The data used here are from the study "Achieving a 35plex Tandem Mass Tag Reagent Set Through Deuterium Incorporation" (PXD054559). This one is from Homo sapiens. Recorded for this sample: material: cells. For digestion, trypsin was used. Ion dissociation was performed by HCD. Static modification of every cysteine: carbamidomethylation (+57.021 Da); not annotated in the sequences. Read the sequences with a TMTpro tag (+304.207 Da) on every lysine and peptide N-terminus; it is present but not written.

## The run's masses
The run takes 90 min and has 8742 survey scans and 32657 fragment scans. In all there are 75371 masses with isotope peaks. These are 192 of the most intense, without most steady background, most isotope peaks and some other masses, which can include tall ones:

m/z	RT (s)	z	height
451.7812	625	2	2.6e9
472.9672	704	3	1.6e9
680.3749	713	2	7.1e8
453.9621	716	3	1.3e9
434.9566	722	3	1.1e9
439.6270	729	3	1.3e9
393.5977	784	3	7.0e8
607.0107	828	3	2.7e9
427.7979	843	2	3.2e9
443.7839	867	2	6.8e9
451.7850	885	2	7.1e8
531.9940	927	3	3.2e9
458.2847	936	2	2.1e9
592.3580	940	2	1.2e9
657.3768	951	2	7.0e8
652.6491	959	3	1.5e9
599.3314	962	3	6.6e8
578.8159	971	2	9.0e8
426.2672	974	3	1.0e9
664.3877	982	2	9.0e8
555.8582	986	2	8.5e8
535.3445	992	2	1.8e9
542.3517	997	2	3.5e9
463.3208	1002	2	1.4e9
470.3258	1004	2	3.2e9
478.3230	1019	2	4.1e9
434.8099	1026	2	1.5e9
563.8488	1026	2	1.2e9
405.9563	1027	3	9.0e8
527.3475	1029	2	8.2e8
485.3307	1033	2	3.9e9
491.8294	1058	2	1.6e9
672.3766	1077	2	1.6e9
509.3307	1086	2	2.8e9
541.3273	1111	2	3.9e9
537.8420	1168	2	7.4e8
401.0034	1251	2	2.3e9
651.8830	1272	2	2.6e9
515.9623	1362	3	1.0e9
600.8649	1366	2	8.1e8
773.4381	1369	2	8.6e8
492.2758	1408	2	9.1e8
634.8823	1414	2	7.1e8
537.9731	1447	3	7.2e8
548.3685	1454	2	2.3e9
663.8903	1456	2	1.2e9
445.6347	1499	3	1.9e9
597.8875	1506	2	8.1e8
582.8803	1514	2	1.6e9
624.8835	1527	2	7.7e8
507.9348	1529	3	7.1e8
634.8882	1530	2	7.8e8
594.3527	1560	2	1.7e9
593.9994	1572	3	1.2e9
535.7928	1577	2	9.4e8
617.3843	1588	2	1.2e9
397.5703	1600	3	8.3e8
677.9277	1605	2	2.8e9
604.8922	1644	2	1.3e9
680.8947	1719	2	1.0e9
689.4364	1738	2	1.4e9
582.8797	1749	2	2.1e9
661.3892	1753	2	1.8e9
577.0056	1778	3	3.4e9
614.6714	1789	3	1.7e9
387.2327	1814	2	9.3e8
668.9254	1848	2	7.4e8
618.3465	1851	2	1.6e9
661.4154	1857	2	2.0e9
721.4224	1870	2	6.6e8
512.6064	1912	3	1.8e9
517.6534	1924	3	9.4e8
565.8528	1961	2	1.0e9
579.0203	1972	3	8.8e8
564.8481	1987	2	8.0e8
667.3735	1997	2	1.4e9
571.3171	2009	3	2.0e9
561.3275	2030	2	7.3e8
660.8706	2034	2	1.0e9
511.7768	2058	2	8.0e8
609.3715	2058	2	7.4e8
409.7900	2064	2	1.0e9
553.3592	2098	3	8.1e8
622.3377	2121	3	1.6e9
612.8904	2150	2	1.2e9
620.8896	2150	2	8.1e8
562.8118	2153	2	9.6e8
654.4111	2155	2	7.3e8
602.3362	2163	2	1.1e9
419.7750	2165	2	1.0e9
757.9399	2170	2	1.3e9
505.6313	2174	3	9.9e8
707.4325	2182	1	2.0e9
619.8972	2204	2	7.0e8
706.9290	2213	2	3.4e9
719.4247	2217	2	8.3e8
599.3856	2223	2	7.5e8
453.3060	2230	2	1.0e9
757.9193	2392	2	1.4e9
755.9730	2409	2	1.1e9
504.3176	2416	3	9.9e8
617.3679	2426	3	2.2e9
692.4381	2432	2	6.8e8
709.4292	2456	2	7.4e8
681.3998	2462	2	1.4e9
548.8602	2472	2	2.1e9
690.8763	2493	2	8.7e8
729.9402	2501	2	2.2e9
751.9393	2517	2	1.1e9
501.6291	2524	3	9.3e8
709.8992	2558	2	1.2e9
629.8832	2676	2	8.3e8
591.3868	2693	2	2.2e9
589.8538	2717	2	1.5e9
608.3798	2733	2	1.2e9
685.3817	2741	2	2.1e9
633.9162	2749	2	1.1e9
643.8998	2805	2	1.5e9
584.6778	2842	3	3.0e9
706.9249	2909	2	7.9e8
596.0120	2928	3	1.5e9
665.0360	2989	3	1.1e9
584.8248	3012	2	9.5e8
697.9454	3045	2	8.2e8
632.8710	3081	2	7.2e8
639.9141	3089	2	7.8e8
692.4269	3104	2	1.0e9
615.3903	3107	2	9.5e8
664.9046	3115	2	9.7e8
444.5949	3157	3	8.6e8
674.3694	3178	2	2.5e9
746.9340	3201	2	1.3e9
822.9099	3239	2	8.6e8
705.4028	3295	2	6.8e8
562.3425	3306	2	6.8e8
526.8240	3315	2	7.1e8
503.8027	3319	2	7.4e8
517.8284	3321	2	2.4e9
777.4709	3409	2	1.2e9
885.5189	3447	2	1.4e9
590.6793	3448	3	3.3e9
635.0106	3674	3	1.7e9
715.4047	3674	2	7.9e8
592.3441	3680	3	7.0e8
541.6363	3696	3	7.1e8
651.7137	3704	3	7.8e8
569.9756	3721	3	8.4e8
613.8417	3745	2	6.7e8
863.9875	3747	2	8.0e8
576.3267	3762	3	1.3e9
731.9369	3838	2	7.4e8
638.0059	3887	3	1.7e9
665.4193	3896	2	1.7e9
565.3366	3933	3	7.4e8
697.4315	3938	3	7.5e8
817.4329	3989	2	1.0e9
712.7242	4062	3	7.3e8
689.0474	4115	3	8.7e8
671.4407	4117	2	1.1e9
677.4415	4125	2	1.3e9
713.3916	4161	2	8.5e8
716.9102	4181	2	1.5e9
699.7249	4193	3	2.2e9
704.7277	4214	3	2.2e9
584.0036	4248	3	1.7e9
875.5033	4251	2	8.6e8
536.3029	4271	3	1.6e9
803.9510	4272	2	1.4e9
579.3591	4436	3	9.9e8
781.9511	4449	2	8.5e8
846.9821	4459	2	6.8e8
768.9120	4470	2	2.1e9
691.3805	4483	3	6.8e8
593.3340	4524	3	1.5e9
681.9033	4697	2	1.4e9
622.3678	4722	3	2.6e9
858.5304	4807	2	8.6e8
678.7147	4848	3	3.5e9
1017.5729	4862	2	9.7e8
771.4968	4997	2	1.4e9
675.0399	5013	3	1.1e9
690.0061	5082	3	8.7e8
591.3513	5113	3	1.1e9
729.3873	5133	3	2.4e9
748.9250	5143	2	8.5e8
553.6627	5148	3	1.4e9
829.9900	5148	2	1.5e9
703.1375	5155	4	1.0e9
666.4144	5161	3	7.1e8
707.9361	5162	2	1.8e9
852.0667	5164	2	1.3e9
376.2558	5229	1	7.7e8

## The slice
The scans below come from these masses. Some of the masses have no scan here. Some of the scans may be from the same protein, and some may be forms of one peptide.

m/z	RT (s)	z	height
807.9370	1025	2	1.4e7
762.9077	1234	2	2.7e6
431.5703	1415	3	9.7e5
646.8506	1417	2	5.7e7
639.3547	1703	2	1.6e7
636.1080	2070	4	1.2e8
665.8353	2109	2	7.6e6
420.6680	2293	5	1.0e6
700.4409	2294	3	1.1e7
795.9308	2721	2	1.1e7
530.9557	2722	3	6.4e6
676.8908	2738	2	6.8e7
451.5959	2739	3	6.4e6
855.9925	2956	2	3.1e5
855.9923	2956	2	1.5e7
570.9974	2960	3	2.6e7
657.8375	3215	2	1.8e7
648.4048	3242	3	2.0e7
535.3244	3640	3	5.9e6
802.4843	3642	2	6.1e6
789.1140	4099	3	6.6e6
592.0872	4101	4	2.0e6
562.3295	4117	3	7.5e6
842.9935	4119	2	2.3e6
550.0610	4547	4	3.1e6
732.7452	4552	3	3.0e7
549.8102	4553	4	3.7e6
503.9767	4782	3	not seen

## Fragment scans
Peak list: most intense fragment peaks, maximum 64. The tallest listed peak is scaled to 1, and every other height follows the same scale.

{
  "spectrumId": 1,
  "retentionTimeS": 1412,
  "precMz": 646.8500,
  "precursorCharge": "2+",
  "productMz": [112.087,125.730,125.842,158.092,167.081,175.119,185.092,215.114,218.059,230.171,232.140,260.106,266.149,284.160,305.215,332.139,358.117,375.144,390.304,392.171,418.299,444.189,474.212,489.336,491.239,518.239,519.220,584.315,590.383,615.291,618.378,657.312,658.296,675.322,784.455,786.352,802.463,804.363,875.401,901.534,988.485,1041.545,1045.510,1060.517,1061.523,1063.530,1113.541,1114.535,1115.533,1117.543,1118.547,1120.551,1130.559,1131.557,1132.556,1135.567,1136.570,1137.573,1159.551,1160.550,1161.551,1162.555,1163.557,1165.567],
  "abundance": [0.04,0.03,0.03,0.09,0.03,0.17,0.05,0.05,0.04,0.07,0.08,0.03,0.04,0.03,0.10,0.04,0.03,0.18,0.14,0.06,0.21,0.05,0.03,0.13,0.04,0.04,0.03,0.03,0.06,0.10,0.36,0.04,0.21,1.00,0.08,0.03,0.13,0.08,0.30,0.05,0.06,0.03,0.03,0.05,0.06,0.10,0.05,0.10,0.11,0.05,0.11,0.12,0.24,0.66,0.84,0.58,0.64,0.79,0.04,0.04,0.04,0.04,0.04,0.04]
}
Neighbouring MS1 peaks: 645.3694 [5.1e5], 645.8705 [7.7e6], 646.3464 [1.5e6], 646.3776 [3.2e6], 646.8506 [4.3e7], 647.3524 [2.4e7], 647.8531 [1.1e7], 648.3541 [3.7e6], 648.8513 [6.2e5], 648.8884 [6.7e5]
What each peak is:
y1	175.119
y2	232.140
y3	392.171
y4	491.239
y6	675.322
y7	804.363
y8	875.401
b1	418.299
b2	489.336
b3	618.378
b5	802.463
b6	901.534
y1-NH3	158.092
y2-NH3	215.114
y3-NH3	375.144
y4-NH3	474.212
y6-H2O	657.312
y6-NH3	658.296
y7-H2O	786.352
b5-H2O	784.455
a1	390.304
a3	590.383
int PSV-H2O	266.149
int PSV	284.160
int PSVC	444.189
immonium R-NH3	112.087
whole tag	305.215
What it could be:
- IAEPSVCGR	0.99

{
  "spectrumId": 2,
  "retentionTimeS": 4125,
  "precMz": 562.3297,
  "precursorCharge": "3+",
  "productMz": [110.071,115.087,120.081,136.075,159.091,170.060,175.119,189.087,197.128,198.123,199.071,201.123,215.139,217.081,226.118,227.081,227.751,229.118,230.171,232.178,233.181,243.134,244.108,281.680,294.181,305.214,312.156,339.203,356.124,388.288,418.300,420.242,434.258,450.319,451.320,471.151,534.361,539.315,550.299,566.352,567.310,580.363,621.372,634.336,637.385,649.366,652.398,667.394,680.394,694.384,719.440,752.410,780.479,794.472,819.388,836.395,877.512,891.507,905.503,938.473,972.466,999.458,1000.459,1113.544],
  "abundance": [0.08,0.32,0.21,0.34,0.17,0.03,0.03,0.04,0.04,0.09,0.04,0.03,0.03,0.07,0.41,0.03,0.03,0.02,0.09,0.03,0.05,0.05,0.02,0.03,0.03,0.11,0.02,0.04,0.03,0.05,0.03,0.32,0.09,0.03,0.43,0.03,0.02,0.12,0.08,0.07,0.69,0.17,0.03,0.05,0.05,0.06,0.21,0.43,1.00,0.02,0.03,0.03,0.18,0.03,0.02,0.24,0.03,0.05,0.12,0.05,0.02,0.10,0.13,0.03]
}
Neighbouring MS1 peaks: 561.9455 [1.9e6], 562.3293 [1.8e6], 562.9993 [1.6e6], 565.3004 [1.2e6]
What each peak is:
y1	451.320
y2	580.363
y3	667.394
y4	780.479
b1	420.242
b2	567.310
b3	680.394
b5	905.503
y2-H2O 2+	281.680
y5-NH3	891.507
a2	539.315
a3	652.398
a5	877.512
int SE-CO	189.087
int PQ-CO	198.123
int SE-H2O	199.071
int LS	201.123
int SE	217.081
int PQ	226.118
int LPQ	339.203
immonium F	120.081
whole tag	305.214
What it could be:
- DFLPQLSEK	0.99

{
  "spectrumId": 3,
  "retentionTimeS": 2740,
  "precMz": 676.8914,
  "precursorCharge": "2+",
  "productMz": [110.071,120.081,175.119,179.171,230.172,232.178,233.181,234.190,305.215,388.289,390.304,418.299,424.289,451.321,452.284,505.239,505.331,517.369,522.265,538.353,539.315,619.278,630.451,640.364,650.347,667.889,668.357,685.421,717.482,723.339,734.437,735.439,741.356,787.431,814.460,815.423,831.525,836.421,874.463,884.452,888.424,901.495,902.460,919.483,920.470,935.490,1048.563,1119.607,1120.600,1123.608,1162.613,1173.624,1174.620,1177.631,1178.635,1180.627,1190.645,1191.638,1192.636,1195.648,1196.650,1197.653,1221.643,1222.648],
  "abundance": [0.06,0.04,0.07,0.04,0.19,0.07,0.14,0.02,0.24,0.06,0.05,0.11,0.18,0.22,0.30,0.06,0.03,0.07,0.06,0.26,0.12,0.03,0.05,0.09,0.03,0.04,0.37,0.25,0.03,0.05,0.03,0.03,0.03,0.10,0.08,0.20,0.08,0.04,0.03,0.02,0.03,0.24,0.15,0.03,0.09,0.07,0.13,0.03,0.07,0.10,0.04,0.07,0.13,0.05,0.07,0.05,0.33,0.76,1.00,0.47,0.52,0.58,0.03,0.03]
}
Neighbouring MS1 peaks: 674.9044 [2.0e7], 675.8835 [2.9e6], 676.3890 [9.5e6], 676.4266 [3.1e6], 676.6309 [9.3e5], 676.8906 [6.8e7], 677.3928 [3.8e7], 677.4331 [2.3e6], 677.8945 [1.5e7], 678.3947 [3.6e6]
What each peak is:
y1	175.119
y4	522.265
y6	723.339
y7	836.421
y8	935.490
b1	418.299
b2	517.369
b3	630.451
b4	717.482
b5	831.525
y4-NH3	505.239
y5-NH3	619.278
a1	390.304
precursor-H2O 2+	667.889
whole tag	305.215
What it could be:
- LVISNPYSR	0.90

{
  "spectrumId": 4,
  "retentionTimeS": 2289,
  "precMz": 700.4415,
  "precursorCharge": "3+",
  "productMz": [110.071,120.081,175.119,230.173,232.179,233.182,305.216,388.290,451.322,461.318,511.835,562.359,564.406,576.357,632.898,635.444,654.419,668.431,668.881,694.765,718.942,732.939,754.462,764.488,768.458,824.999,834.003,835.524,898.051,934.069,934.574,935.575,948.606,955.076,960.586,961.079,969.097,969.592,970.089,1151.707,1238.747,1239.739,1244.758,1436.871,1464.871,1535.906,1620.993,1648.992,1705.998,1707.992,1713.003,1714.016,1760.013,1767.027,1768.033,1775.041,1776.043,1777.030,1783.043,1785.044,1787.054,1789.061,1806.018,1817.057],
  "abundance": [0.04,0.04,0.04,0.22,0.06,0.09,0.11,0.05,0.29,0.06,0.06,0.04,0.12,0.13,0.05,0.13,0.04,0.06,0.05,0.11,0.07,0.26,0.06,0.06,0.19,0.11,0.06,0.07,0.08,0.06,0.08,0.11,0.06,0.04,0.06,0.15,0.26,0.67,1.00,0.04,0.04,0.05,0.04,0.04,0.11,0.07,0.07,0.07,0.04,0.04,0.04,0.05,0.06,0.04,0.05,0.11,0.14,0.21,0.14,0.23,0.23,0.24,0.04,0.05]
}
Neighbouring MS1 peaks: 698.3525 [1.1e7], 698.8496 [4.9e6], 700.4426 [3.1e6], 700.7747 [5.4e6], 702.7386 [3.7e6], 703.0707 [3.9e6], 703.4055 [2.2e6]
What each peak is:
y1	451.322
y2	564.406
y3	635.444
y4	764.488
y5	835.524
y6	948.606
b1	461.318
b3 2+	511.835
b4	1151.707
b4 2+	576.357
b5 2+	632.898
b7	1464.871
b7 2+	732.939
b8	1535.906
b8 2+	768.458
b9	1648.992
b9 2+	824.999
y9-H2O	1620.993
a7	1436.871
precursor-NH3 3+	694.765
whole tag	305.216
What it could be:
- RKEELAEALK	0.99

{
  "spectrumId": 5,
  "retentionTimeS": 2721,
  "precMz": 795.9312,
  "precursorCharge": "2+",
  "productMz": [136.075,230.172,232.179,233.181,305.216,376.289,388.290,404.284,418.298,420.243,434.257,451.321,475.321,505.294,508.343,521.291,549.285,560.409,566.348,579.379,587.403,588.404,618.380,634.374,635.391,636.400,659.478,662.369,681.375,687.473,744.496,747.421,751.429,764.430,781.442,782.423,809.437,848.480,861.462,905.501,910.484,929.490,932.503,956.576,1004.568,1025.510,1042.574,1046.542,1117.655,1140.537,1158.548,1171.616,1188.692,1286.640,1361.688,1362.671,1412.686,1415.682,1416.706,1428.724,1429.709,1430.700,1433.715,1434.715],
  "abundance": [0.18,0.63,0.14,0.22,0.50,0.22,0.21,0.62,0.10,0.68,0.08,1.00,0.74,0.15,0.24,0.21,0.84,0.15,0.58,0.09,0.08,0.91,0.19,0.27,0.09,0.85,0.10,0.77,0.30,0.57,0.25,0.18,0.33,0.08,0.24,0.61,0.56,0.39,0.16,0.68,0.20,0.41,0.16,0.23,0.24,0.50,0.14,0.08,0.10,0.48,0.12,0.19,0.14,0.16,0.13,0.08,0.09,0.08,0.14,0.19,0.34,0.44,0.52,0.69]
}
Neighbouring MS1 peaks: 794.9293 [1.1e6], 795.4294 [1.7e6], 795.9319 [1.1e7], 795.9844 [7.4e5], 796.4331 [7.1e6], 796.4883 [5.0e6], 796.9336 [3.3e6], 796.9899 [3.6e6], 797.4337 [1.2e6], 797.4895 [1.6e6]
What each peak is:
y1	451.321
y2	566.348
y3	681.375
y4	782.423
y5	929.490
y6	1042.574
y7	1171.616
b1	420.243
b2	549.285
b3	662.369
b4	809.437
b5	910.484
b6	1025.510
b7	1140.537
a2	521.291
a3	634.374
a4	781.442
whole tag	305.216
What it could be:
- DELFTDDK	0.99

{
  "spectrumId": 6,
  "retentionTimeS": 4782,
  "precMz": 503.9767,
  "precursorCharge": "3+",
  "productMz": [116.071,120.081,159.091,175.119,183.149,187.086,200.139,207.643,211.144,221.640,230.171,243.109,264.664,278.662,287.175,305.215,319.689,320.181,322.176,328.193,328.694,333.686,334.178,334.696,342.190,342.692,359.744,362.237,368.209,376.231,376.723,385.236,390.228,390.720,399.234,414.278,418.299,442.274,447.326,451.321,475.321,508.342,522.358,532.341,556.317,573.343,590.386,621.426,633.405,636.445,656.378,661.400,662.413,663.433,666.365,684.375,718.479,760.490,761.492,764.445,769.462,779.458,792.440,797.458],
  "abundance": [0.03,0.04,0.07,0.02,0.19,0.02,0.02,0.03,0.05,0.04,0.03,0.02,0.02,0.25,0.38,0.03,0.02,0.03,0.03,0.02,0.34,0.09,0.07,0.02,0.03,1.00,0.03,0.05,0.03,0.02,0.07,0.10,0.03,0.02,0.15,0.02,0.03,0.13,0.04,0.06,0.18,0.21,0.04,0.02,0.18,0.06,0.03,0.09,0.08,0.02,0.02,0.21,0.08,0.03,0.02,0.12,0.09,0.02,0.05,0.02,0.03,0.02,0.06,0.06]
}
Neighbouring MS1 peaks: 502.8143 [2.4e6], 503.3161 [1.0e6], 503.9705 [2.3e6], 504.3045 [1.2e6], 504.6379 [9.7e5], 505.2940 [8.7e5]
What each peak is:
y1	451.321
y2	508.342
y3	621.426
y4	718.479
y4 2+	359.744
b1	362.237
b2	475.321
b3	661.400
b4	792.440
a2	447.326
a3	633.405
a4	764.445
immonium W	159.091
whole tag	305.215
What it could be:
- GLWMPLGK	0.99

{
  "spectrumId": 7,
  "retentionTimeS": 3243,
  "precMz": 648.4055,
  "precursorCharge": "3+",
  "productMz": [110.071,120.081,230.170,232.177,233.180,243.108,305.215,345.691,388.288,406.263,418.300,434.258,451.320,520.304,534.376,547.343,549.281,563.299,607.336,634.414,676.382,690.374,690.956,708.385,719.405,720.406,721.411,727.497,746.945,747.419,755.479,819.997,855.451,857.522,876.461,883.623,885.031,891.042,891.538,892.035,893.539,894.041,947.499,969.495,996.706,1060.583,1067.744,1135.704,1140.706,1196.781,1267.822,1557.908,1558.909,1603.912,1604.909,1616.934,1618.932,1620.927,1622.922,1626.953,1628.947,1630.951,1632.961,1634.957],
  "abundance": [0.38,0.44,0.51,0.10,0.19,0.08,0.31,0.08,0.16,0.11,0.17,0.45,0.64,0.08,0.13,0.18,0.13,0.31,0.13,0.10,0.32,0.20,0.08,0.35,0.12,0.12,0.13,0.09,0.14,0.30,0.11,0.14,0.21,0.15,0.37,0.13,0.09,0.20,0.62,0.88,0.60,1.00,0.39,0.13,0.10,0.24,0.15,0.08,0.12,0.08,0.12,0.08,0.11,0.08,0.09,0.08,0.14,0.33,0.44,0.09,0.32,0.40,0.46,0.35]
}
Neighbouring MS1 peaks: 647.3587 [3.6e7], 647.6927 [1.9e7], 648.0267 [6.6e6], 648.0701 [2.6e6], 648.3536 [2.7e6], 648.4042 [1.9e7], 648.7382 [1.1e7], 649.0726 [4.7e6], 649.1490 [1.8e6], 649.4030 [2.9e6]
What each peak is:
y1	451.320
y2	883.623
y3	996.706
y4	1067.744
y4 2+	534.376
y5	1196.781
y6	1267.822
y6 2+	634.414
y7 2+	690.956
y8 2+	755.479
b1	434.258
b2	563.299
b3	676.382
b4	747.419
b5	876.461
b6	947.499
b7	1060.583
b8 2+	746.945
a1	406.263
whole tag	305.215
What it could be:
- EELAEALKK	0.99

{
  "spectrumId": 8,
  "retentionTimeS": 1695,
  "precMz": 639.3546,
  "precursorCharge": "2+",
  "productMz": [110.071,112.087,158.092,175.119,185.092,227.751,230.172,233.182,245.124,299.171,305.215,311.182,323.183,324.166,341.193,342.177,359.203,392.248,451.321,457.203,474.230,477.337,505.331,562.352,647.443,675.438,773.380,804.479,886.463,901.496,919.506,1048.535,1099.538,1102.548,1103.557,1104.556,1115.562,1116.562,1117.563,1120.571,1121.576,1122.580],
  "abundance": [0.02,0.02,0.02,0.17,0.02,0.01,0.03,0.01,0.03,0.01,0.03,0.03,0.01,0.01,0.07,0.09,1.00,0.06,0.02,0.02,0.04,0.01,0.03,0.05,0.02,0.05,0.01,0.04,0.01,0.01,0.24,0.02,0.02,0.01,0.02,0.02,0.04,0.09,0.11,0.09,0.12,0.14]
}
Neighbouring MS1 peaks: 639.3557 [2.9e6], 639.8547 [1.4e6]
What each peak is:
y1	175.119
y3	359.203
y4	474.230
y7	773.380
y8	886.463
b1	392.248
b2	505.331
b3	562.352
b4	675.438
b5	804.479
b6	919.506
y1-NH3	158.092
y2-NH3	245.124
y3-H2O	341.193
y3-NH3	342.177
y4-NH3	457.203
b6-H2O	901.496
a2	477.337
a4	647.443
int PS	185.092
immonium R-NH3	112.087
whole tag	305.215
What it could be:
- SLGLEDPSR	0.99

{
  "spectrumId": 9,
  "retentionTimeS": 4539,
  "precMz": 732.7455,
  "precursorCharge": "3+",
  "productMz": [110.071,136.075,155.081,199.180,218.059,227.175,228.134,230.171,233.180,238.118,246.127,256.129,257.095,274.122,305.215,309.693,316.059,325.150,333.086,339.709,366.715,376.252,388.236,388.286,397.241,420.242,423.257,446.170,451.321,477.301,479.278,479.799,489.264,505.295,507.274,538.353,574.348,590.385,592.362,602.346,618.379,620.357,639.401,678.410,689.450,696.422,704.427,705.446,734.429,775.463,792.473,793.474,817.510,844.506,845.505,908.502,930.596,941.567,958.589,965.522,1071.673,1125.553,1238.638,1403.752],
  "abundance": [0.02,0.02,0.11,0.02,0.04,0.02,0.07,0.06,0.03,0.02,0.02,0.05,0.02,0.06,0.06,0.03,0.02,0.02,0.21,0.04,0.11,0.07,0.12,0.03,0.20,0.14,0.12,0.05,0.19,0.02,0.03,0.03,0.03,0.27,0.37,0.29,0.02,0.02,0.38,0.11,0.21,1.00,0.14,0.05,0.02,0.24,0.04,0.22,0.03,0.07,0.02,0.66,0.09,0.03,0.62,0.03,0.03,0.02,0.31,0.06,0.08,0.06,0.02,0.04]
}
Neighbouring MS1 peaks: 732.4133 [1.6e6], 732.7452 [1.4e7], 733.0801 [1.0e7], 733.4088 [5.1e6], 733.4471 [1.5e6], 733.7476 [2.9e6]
What each peak is:
y1	451.321
y2	538.353
y3	639.401
y4	696.422
y5	793.474
y5 2+	397.241
y6	908.502
y7	965.522
y8	1125.553
y9	1238.638
b1	376.252
b2	505.295
b3	618.379
b5	845.505
b6	958.589
b7	1071.673
b10	1403.752
y4-H2O	678.410
y4-H2O 2+	339.709
y5-H2O	775.463
y5-H2O 2+	388.236
b6-NH3	941.567
a2	477.301
a3	590.385
a5	817.510
a6	930.596
int PG	155.081
int IL-CO	199.180
int CG	218.059
int IL	227.175
int IN	228.134
int PGT-H2O	238.118
int LC-CO	246.127
int PGT	256.129
int LC	274.122
int CGD	333.086
int LCGD	446.170
whole tag	305.215
What it could be:
- AEINILLCGDPGTSK	0.99

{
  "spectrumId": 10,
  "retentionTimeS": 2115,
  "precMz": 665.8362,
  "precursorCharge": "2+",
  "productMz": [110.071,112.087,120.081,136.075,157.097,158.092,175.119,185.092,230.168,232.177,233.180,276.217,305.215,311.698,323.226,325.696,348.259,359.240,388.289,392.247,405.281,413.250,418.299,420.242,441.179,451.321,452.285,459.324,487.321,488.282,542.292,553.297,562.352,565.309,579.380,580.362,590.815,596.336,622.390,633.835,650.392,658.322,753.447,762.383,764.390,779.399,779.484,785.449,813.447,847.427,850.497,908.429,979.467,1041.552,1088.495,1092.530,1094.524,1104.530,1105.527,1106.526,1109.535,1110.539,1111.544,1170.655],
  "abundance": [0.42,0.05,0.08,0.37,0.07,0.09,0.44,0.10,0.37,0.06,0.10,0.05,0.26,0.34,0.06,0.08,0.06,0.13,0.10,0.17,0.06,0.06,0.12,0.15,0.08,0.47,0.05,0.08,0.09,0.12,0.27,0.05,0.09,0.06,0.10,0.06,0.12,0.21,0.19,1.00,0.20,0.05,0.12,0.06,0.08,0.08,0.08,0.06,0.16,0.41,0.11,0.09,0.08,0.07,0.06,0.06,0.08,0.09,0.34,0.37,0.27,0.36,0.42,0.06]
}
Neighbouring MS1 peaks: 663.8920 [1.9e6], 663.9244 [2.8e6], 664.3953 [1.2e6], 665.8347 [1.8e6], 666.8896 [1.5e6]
What each peak is:
y1	175.119
y3	359.240
y4	488.282
y6	764.390
b1	420.242
y1-NH3	158.092
y7-CH4SO	847.427
b5-CH4SO	908.429
b6-CH4SO	979.467
a1	392.247
precursor-CH4SO 2+	633.835
immonium R-NH3	112.087
immonium F	120.081
whole tag	305.215
What it could be:
- DM(+15.99)FEEALR	0.90

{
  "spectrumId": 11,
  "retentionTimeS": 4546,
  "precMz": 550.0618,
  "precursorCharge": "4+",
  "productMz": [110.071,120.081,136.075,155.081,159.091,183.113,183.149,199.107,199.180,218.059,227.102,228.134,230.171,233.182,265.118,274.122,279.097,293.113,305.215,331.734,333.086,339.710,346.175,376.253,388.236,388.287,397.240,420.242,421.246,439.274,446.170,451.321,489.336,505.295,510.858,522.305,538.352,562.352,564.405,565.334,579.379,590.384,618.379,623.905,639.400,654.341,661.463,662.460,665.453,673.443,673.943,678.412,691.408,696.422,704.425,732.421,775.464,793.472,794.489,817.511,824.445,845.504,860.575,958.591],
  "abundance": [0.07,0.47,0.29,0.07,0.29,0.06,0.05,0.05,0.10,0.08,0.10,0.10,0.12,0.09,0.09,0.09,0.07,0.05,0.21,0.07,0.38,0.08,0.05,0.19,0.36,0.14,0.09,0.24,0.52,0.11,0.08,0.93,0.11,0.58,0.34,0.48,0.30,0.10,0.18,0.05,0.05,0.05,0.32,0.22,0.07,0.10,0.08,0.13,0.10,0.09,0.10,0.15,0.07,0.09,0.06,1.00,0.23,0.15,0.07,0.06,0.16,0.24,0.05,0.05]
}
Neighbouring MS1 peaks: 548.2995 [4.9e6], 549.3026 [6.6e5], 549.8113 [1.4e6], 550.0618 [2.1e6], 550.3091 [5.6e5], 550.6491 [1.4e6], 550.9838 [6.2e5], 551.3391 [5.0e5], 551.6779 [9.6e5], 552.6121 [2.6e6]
What each peak is:
y1	451.321
y2	538.352
y3	639.400
y4	696.422
y5	793.472
y5 2+	397.240
b1	376.253
b2	505.295
b3	618.379
b4	732.421
b5	845.504
b6	958.591
y4-H2O	678.412
y4-H2O 2+	339.710
y5-H2O	775.464
y5-H2O 2+	388.236
a3	590.384
a4	704.425
a5	817.511
int PG	155.081
int CG	218.059
int IN	228.134
int LC	274.122
int CGD	333.086
int LCGD	446.170
whole tag	305.215
What it could be:
- AEINILLCGDPGTSK via the M+1 peak	0.99

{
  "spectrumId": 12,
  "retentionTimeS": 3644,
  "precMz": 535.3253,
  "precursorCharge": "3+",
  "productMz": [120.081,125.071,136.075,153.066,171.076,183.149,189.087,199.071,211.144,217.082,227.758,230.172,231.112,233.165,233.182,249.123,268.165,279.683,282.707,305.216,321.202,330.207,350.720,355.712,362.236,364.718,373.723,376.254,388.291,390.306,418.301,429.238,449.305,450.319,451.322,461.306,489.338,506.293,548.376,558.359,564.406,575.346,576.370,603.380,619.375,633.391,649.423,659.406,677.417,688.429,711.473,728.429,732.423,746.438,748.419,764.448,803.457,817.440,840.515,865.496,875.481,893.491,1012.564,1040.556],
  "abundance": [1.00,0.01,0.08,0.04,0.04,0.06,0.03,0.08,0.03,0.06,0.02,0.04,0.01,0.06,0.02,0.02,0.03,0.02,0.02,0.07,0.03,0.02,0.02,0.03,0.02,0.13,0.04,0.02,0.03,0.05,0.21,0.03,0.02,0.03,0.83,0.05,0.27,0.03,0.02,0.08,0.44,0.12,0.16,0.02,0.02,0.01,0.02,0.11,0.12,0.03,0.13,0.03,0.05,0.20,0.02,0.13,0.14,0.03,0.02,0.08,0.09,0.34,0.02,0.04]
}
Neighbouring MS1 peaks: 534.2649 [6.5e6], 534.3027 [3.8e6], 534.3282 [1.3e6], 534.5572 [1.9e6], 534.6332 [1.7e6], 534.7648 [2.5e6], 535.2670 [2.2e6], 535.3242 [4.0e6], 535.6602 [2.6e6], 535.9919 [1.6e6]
What each peak is:
y1	451.322
y2	564.406
y2 2+	282.707
y3	711.473
y4	840.515
b1	418.301
b2	489.338
b3	576.370
b4	677.417
b5	764.448
b6	893.491
b7	1040.556
y6-NH3 2+	506.293
b3-H2O	558.359
b4-H2O	659.406
b5-H2O	746.438
b6-H2O	875.481
a1	390.306
a3	548.376
a4	649.423
a6	865.496
a7	1012.564
int ST-H2O	171.076
int ST	189.087
int SE-H2O	199.071
int SE	217.082
immonium F	120.081
whole tag	305.216
What it could be:
- IASTSEFLK	0.99

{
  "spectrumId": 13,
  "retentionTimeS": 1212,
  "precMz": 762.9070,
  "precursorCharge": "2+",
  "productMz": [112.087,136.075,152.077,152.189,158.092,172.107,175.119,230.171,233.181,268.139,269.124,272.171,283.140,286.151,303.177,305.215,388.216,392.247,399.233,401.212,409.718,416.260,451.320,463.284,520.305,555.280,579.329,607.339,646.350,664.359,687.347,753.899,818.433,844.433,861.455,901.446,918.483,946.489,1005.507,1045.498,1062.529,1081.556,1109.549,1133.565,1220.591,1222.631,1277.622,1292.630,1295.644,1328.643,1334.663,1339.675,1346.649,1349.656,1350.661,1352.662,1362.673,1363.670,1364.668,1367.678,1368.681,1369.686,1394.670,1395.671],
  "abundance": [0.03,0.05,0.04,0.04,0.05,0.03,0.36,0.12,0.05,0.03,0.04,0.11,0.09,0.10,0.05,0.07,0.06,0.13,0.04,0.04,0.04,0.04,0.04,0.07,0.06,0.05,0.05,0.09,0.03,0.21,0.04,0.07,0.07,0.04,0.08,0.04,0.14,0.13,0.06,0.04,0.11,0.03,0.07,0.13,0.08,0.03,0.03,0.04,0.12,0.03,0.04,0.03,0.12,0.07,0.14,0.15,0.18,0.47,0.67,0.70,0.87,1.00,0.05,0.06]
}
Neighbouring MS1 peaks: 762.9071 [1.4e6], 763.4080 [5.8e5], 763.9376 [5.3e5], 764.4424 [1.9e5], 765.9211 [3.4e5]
What each peak is:
y1	175.119
y2	303.177
y3	416.260
y4	579.329
y7	861.455
y8	918.483
y9	1005.507
y10	1062.529
y11	1133.565
b1	392.247
b2	463.284
b3	520.305
b4	607.339
b5	664.359
b7	818.433
b8	946.489
b9	1109.549
b10	1222.631
y1-NH3	158.092
y2-NH3	286.151
y3-NH3	399.233
y7-NH3	844.433
y8-NH3	901.446
y10-NH3	1045.498
b5-H2O	646.350
a9	1081.556
precursor-H2O 2+	753.899
int PGQ	283.140
int PGQYLQ	687.347
immonium R-NH3	112.087
immonium Y	136.075
whole tag	305.215
What it could be:
- SAGSGPGQYLQR	0.99

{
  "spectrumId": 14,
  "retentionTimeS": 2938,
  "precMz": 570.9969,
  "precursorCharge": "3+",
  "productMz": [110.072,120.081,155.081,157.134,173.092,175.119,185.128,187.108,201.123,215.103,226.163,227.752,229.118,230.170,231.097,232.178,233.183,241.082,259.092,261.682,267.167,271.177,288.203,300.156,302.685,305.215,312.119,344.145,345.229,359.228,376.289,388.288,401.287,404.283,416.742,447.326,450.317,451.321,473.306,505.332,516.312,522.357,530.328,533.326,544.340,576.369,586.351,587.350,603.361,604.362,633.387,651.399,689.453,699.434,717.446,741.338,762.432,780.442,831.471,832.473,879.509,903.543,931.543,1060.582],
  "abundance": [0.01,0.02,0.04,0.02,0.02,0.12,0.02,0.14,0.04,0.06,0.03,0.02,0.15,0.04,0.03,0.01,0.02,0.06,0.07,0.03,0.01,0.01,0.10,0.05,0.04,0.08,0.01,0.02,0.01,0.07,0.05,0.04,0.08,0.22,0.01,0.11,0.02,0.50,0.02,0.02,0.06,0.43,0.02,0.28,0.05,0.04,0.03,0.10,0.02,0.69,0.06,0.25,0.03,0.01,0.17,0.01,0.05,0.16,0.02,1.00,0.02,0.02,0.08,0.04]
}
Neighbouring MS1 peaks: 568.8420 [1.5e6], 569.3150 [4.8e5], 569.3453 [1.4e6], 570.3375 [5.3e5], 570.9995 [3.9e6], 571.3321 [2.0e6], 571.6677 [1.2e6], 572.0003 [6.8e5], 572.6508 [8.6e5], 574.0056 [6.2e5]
What each peak is:
y1	451.321
y1 2+	226.163
y2	522.357
y2 2+	261.682
y3	651.399
y4	780.442
y5	879.509
b1	404.283
b2	533.326
b3	604.362
b4	717.446
b5	832.473
b6	931.543
b7	1060.582
y3-H2O	633.387
y4-H2O	762.432
b3-H2O	586.351
b4-H2O	699.434
a1	376.289
a2	505.332
a3	576.369
a4	689.453
a6	903.543
int AI-CO	157.134
int AI	185.128
int DV-CO	187.108
int ID-CO	201.123
int DV	215.103
int ID	229.118
int EE-CO	231.097
int EE-H2O	241.082
int EE	259.092
int AID	300.156
int DVE	344.145
whole tag	305.215
What it could be:
- VEAIDVEEAK	0.99

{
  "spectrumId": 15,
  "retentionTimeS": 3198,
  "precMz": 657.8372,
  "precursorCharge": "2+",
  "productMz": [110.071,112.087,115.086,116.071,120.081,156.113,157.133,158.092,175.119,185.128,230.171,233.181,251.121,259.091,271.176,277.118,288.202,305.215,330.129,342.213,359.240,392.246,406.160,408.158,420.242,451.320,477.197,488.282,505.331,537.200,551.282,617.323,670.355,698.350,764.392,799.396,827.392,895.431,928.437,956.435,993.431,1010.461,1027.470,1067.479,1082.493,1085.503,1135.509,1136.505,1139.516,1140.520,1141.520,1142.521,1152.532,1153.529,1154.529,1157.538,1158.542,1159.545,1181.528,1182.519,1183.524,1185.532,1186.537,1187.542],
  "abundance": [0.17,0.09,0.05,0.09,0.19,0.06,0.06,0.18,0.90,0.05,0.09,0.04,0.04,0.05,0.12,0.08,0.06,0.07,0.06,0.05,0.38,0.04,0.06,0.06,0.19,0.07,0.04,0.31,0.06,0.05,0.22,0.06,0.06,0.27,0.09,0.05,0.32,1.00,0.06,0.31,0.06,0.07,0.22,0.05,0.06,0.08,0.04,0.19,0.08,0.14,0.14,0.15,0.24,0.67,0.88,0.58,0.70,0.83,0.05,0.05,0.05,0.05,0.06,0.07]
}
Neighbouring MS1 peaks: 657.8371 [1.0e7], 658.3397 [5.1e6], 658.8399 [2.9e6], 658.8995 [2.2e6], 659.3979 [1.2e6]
Compared with scan 10, the neutral mass is about 16.00 Da lighter. The peaks in common include scan 10's b1, y1, y3, y4 and y6.
What each peak is:
y1	175.119
y2	288.202
y3	359.240
y4	488.282
y5	617.323
y6	764.392
y7	895.431
b1	420.242
b2	551.282
b3	698.350
b4	827.392
b5	956.435
b6	1027.470
y1-NH3	158.092
y2-NH3	271.176
y3-NH3	342.213
a1	392.246
a3	670.355
a4	799.396
a5	928.437
int AL-CO	157.133
int AL	185.128
int EE	259.091
int FE	277.118
int EEA	330.129
int FEE	406.160
int MFE	408.158
int FEEA	477.197
int MFEE	537.200
immonium R-NH3	112.087
immonium F	120.081
whole tag	305.215
What it could be:
- DMFEEALR	0.99

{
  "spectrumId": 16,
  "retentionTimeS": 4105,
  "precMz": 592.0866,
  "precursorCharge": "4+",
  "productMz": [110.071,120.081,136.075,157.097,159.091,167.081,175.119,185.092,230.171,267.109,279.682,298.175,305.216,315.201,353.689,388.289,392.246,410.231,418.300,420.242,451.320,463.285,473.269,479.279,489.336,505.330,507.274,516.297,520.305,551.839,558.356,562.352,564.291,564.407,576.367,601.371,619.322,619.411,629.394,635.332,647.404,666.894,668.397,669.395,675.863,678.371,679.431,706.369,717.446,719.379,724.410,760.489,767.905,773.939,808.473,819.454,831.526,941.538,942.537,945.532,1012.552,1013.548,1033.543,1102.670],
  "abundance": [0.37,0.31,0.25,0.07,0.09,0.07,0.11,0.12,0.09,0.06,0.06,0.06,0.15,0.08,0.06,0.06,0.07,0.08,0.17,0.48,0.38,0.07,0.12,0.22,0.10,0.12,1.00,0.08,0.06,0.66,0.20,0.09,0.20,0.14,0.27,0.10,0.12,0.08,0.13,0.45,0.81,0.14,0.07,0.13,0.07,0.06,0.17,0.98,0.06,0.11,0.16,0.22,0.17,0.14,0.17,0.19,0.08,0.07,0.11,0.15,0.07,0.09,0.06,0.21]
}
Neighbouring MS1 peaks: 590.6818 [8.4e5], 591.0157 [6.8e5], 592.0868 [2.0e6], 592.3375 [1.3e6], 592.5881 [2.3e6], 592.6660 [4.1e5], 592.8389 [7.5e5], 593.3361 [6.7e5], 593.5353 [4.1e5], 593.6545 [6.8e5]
What each peak is:
y1	451.320
y2	564.407
y3	679.431
y4	808.473
y5	945.532
y5 2+	473.269
y7 2+	619.322
y8 2+	675.863
y9 2+	719.379
y10 2+	767.905
b1	418.300
b2	489.336
b3	576.367
b4	647.404
b5	760.489
b6	831.526
b3-H2O	558.356
b4-H2O	629.394
a4	619.411
int PSI	298.175
immonium H	110.071
immonium Y	136.075
whole tag	305.216
What it could be:
- LASALAPSIYEHEDIK	0.99

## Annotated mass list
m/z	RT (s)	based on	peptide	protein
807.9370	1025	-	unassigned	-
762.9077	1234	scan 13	SAGSGPGQYLQR	CPT2
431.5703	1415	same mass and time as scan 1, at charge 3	IAEPSVCGR	MCM4
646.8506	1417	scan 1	IAEPSVCGR	MCM4
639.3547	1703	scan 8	SLGLEDPSR	DCAF6
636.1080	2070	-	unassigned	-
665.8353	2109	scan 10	DM(+15.99)FEEALR	MCM4
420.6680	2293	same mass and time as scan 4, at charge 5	RKEELAEALK	MCM4
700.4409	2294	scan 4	RKEELAEALK	MCM4
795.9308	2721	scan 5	DELFTDDK	CPT2
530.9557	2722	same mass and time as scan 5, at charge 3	DELFTDDK	CPT2
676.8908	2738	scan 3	LVISNPYSR	DCAF6
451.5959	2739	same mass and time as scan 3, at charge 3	LVISNPYSR	DCAF6
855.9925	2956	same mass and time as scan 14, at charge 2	VEAIDVEEAK	MCM4
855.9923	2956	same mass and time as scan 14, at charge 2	VEAIDVEEAK	MCM4
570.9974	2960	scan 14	VEAIDVEEAK	MCM4
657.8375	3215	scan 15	DMFEEALR	MCM4
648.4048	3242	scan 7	EELAEALKK	MCM4
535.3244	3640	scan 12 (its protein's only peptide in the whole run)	IASTSEFLK	PIK3C2A (rests on one peptide)
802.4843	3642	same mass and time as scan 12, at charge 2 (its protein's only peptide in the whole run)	IASTSEFLK	PIK3C2A (rests on one peptide)
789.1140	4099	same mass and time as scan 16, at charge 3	LASALAPSIYEHEDIK	MCM4
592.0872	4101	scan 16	LASALAPSIYEHEDIK	MCM4
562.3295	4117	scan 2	DFLPQLSEK	TBC1D9B
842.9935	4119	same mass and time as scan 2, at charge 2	DFLPQLSEK	TBC1D9B
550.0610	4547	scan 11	AEINILLCGDPGTSK via the M+1 peak	MCM4
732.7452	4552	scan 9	AEINILLCGDPGTSK	MCM4
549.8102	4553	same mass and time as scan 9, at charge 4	AEINILLCGDPGTSK	MCM4
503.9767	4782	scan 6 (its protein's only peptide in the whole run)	GLWMPLGK	RP9 (rests on one peptide)

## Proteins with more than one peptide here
- Scans 1, 4, 7, 9, 10, 11, 14, 15 and 16: 7 peptides of DNA replication licensing factor MCM4 (MCM4, P33991). These scans cover residues 322-330, 462-477, 502-516, 753-762, 797-807 and 838-845 of its 863 residues.
- Scans 3 and 8: 2 peptides of DDB1- and CUL4-associated factor 6 (DCAF6, Q58WW2). These scans cover residues 18-26 and 75-83 of its 860 residues.
- Scans 5 and 13: 2 peptides of Carnitine O-palmitoyltransferase 2, mitochondrial (CPT2, P23786). These scans cover residues 26-37 and 232-239 of its 658 residues.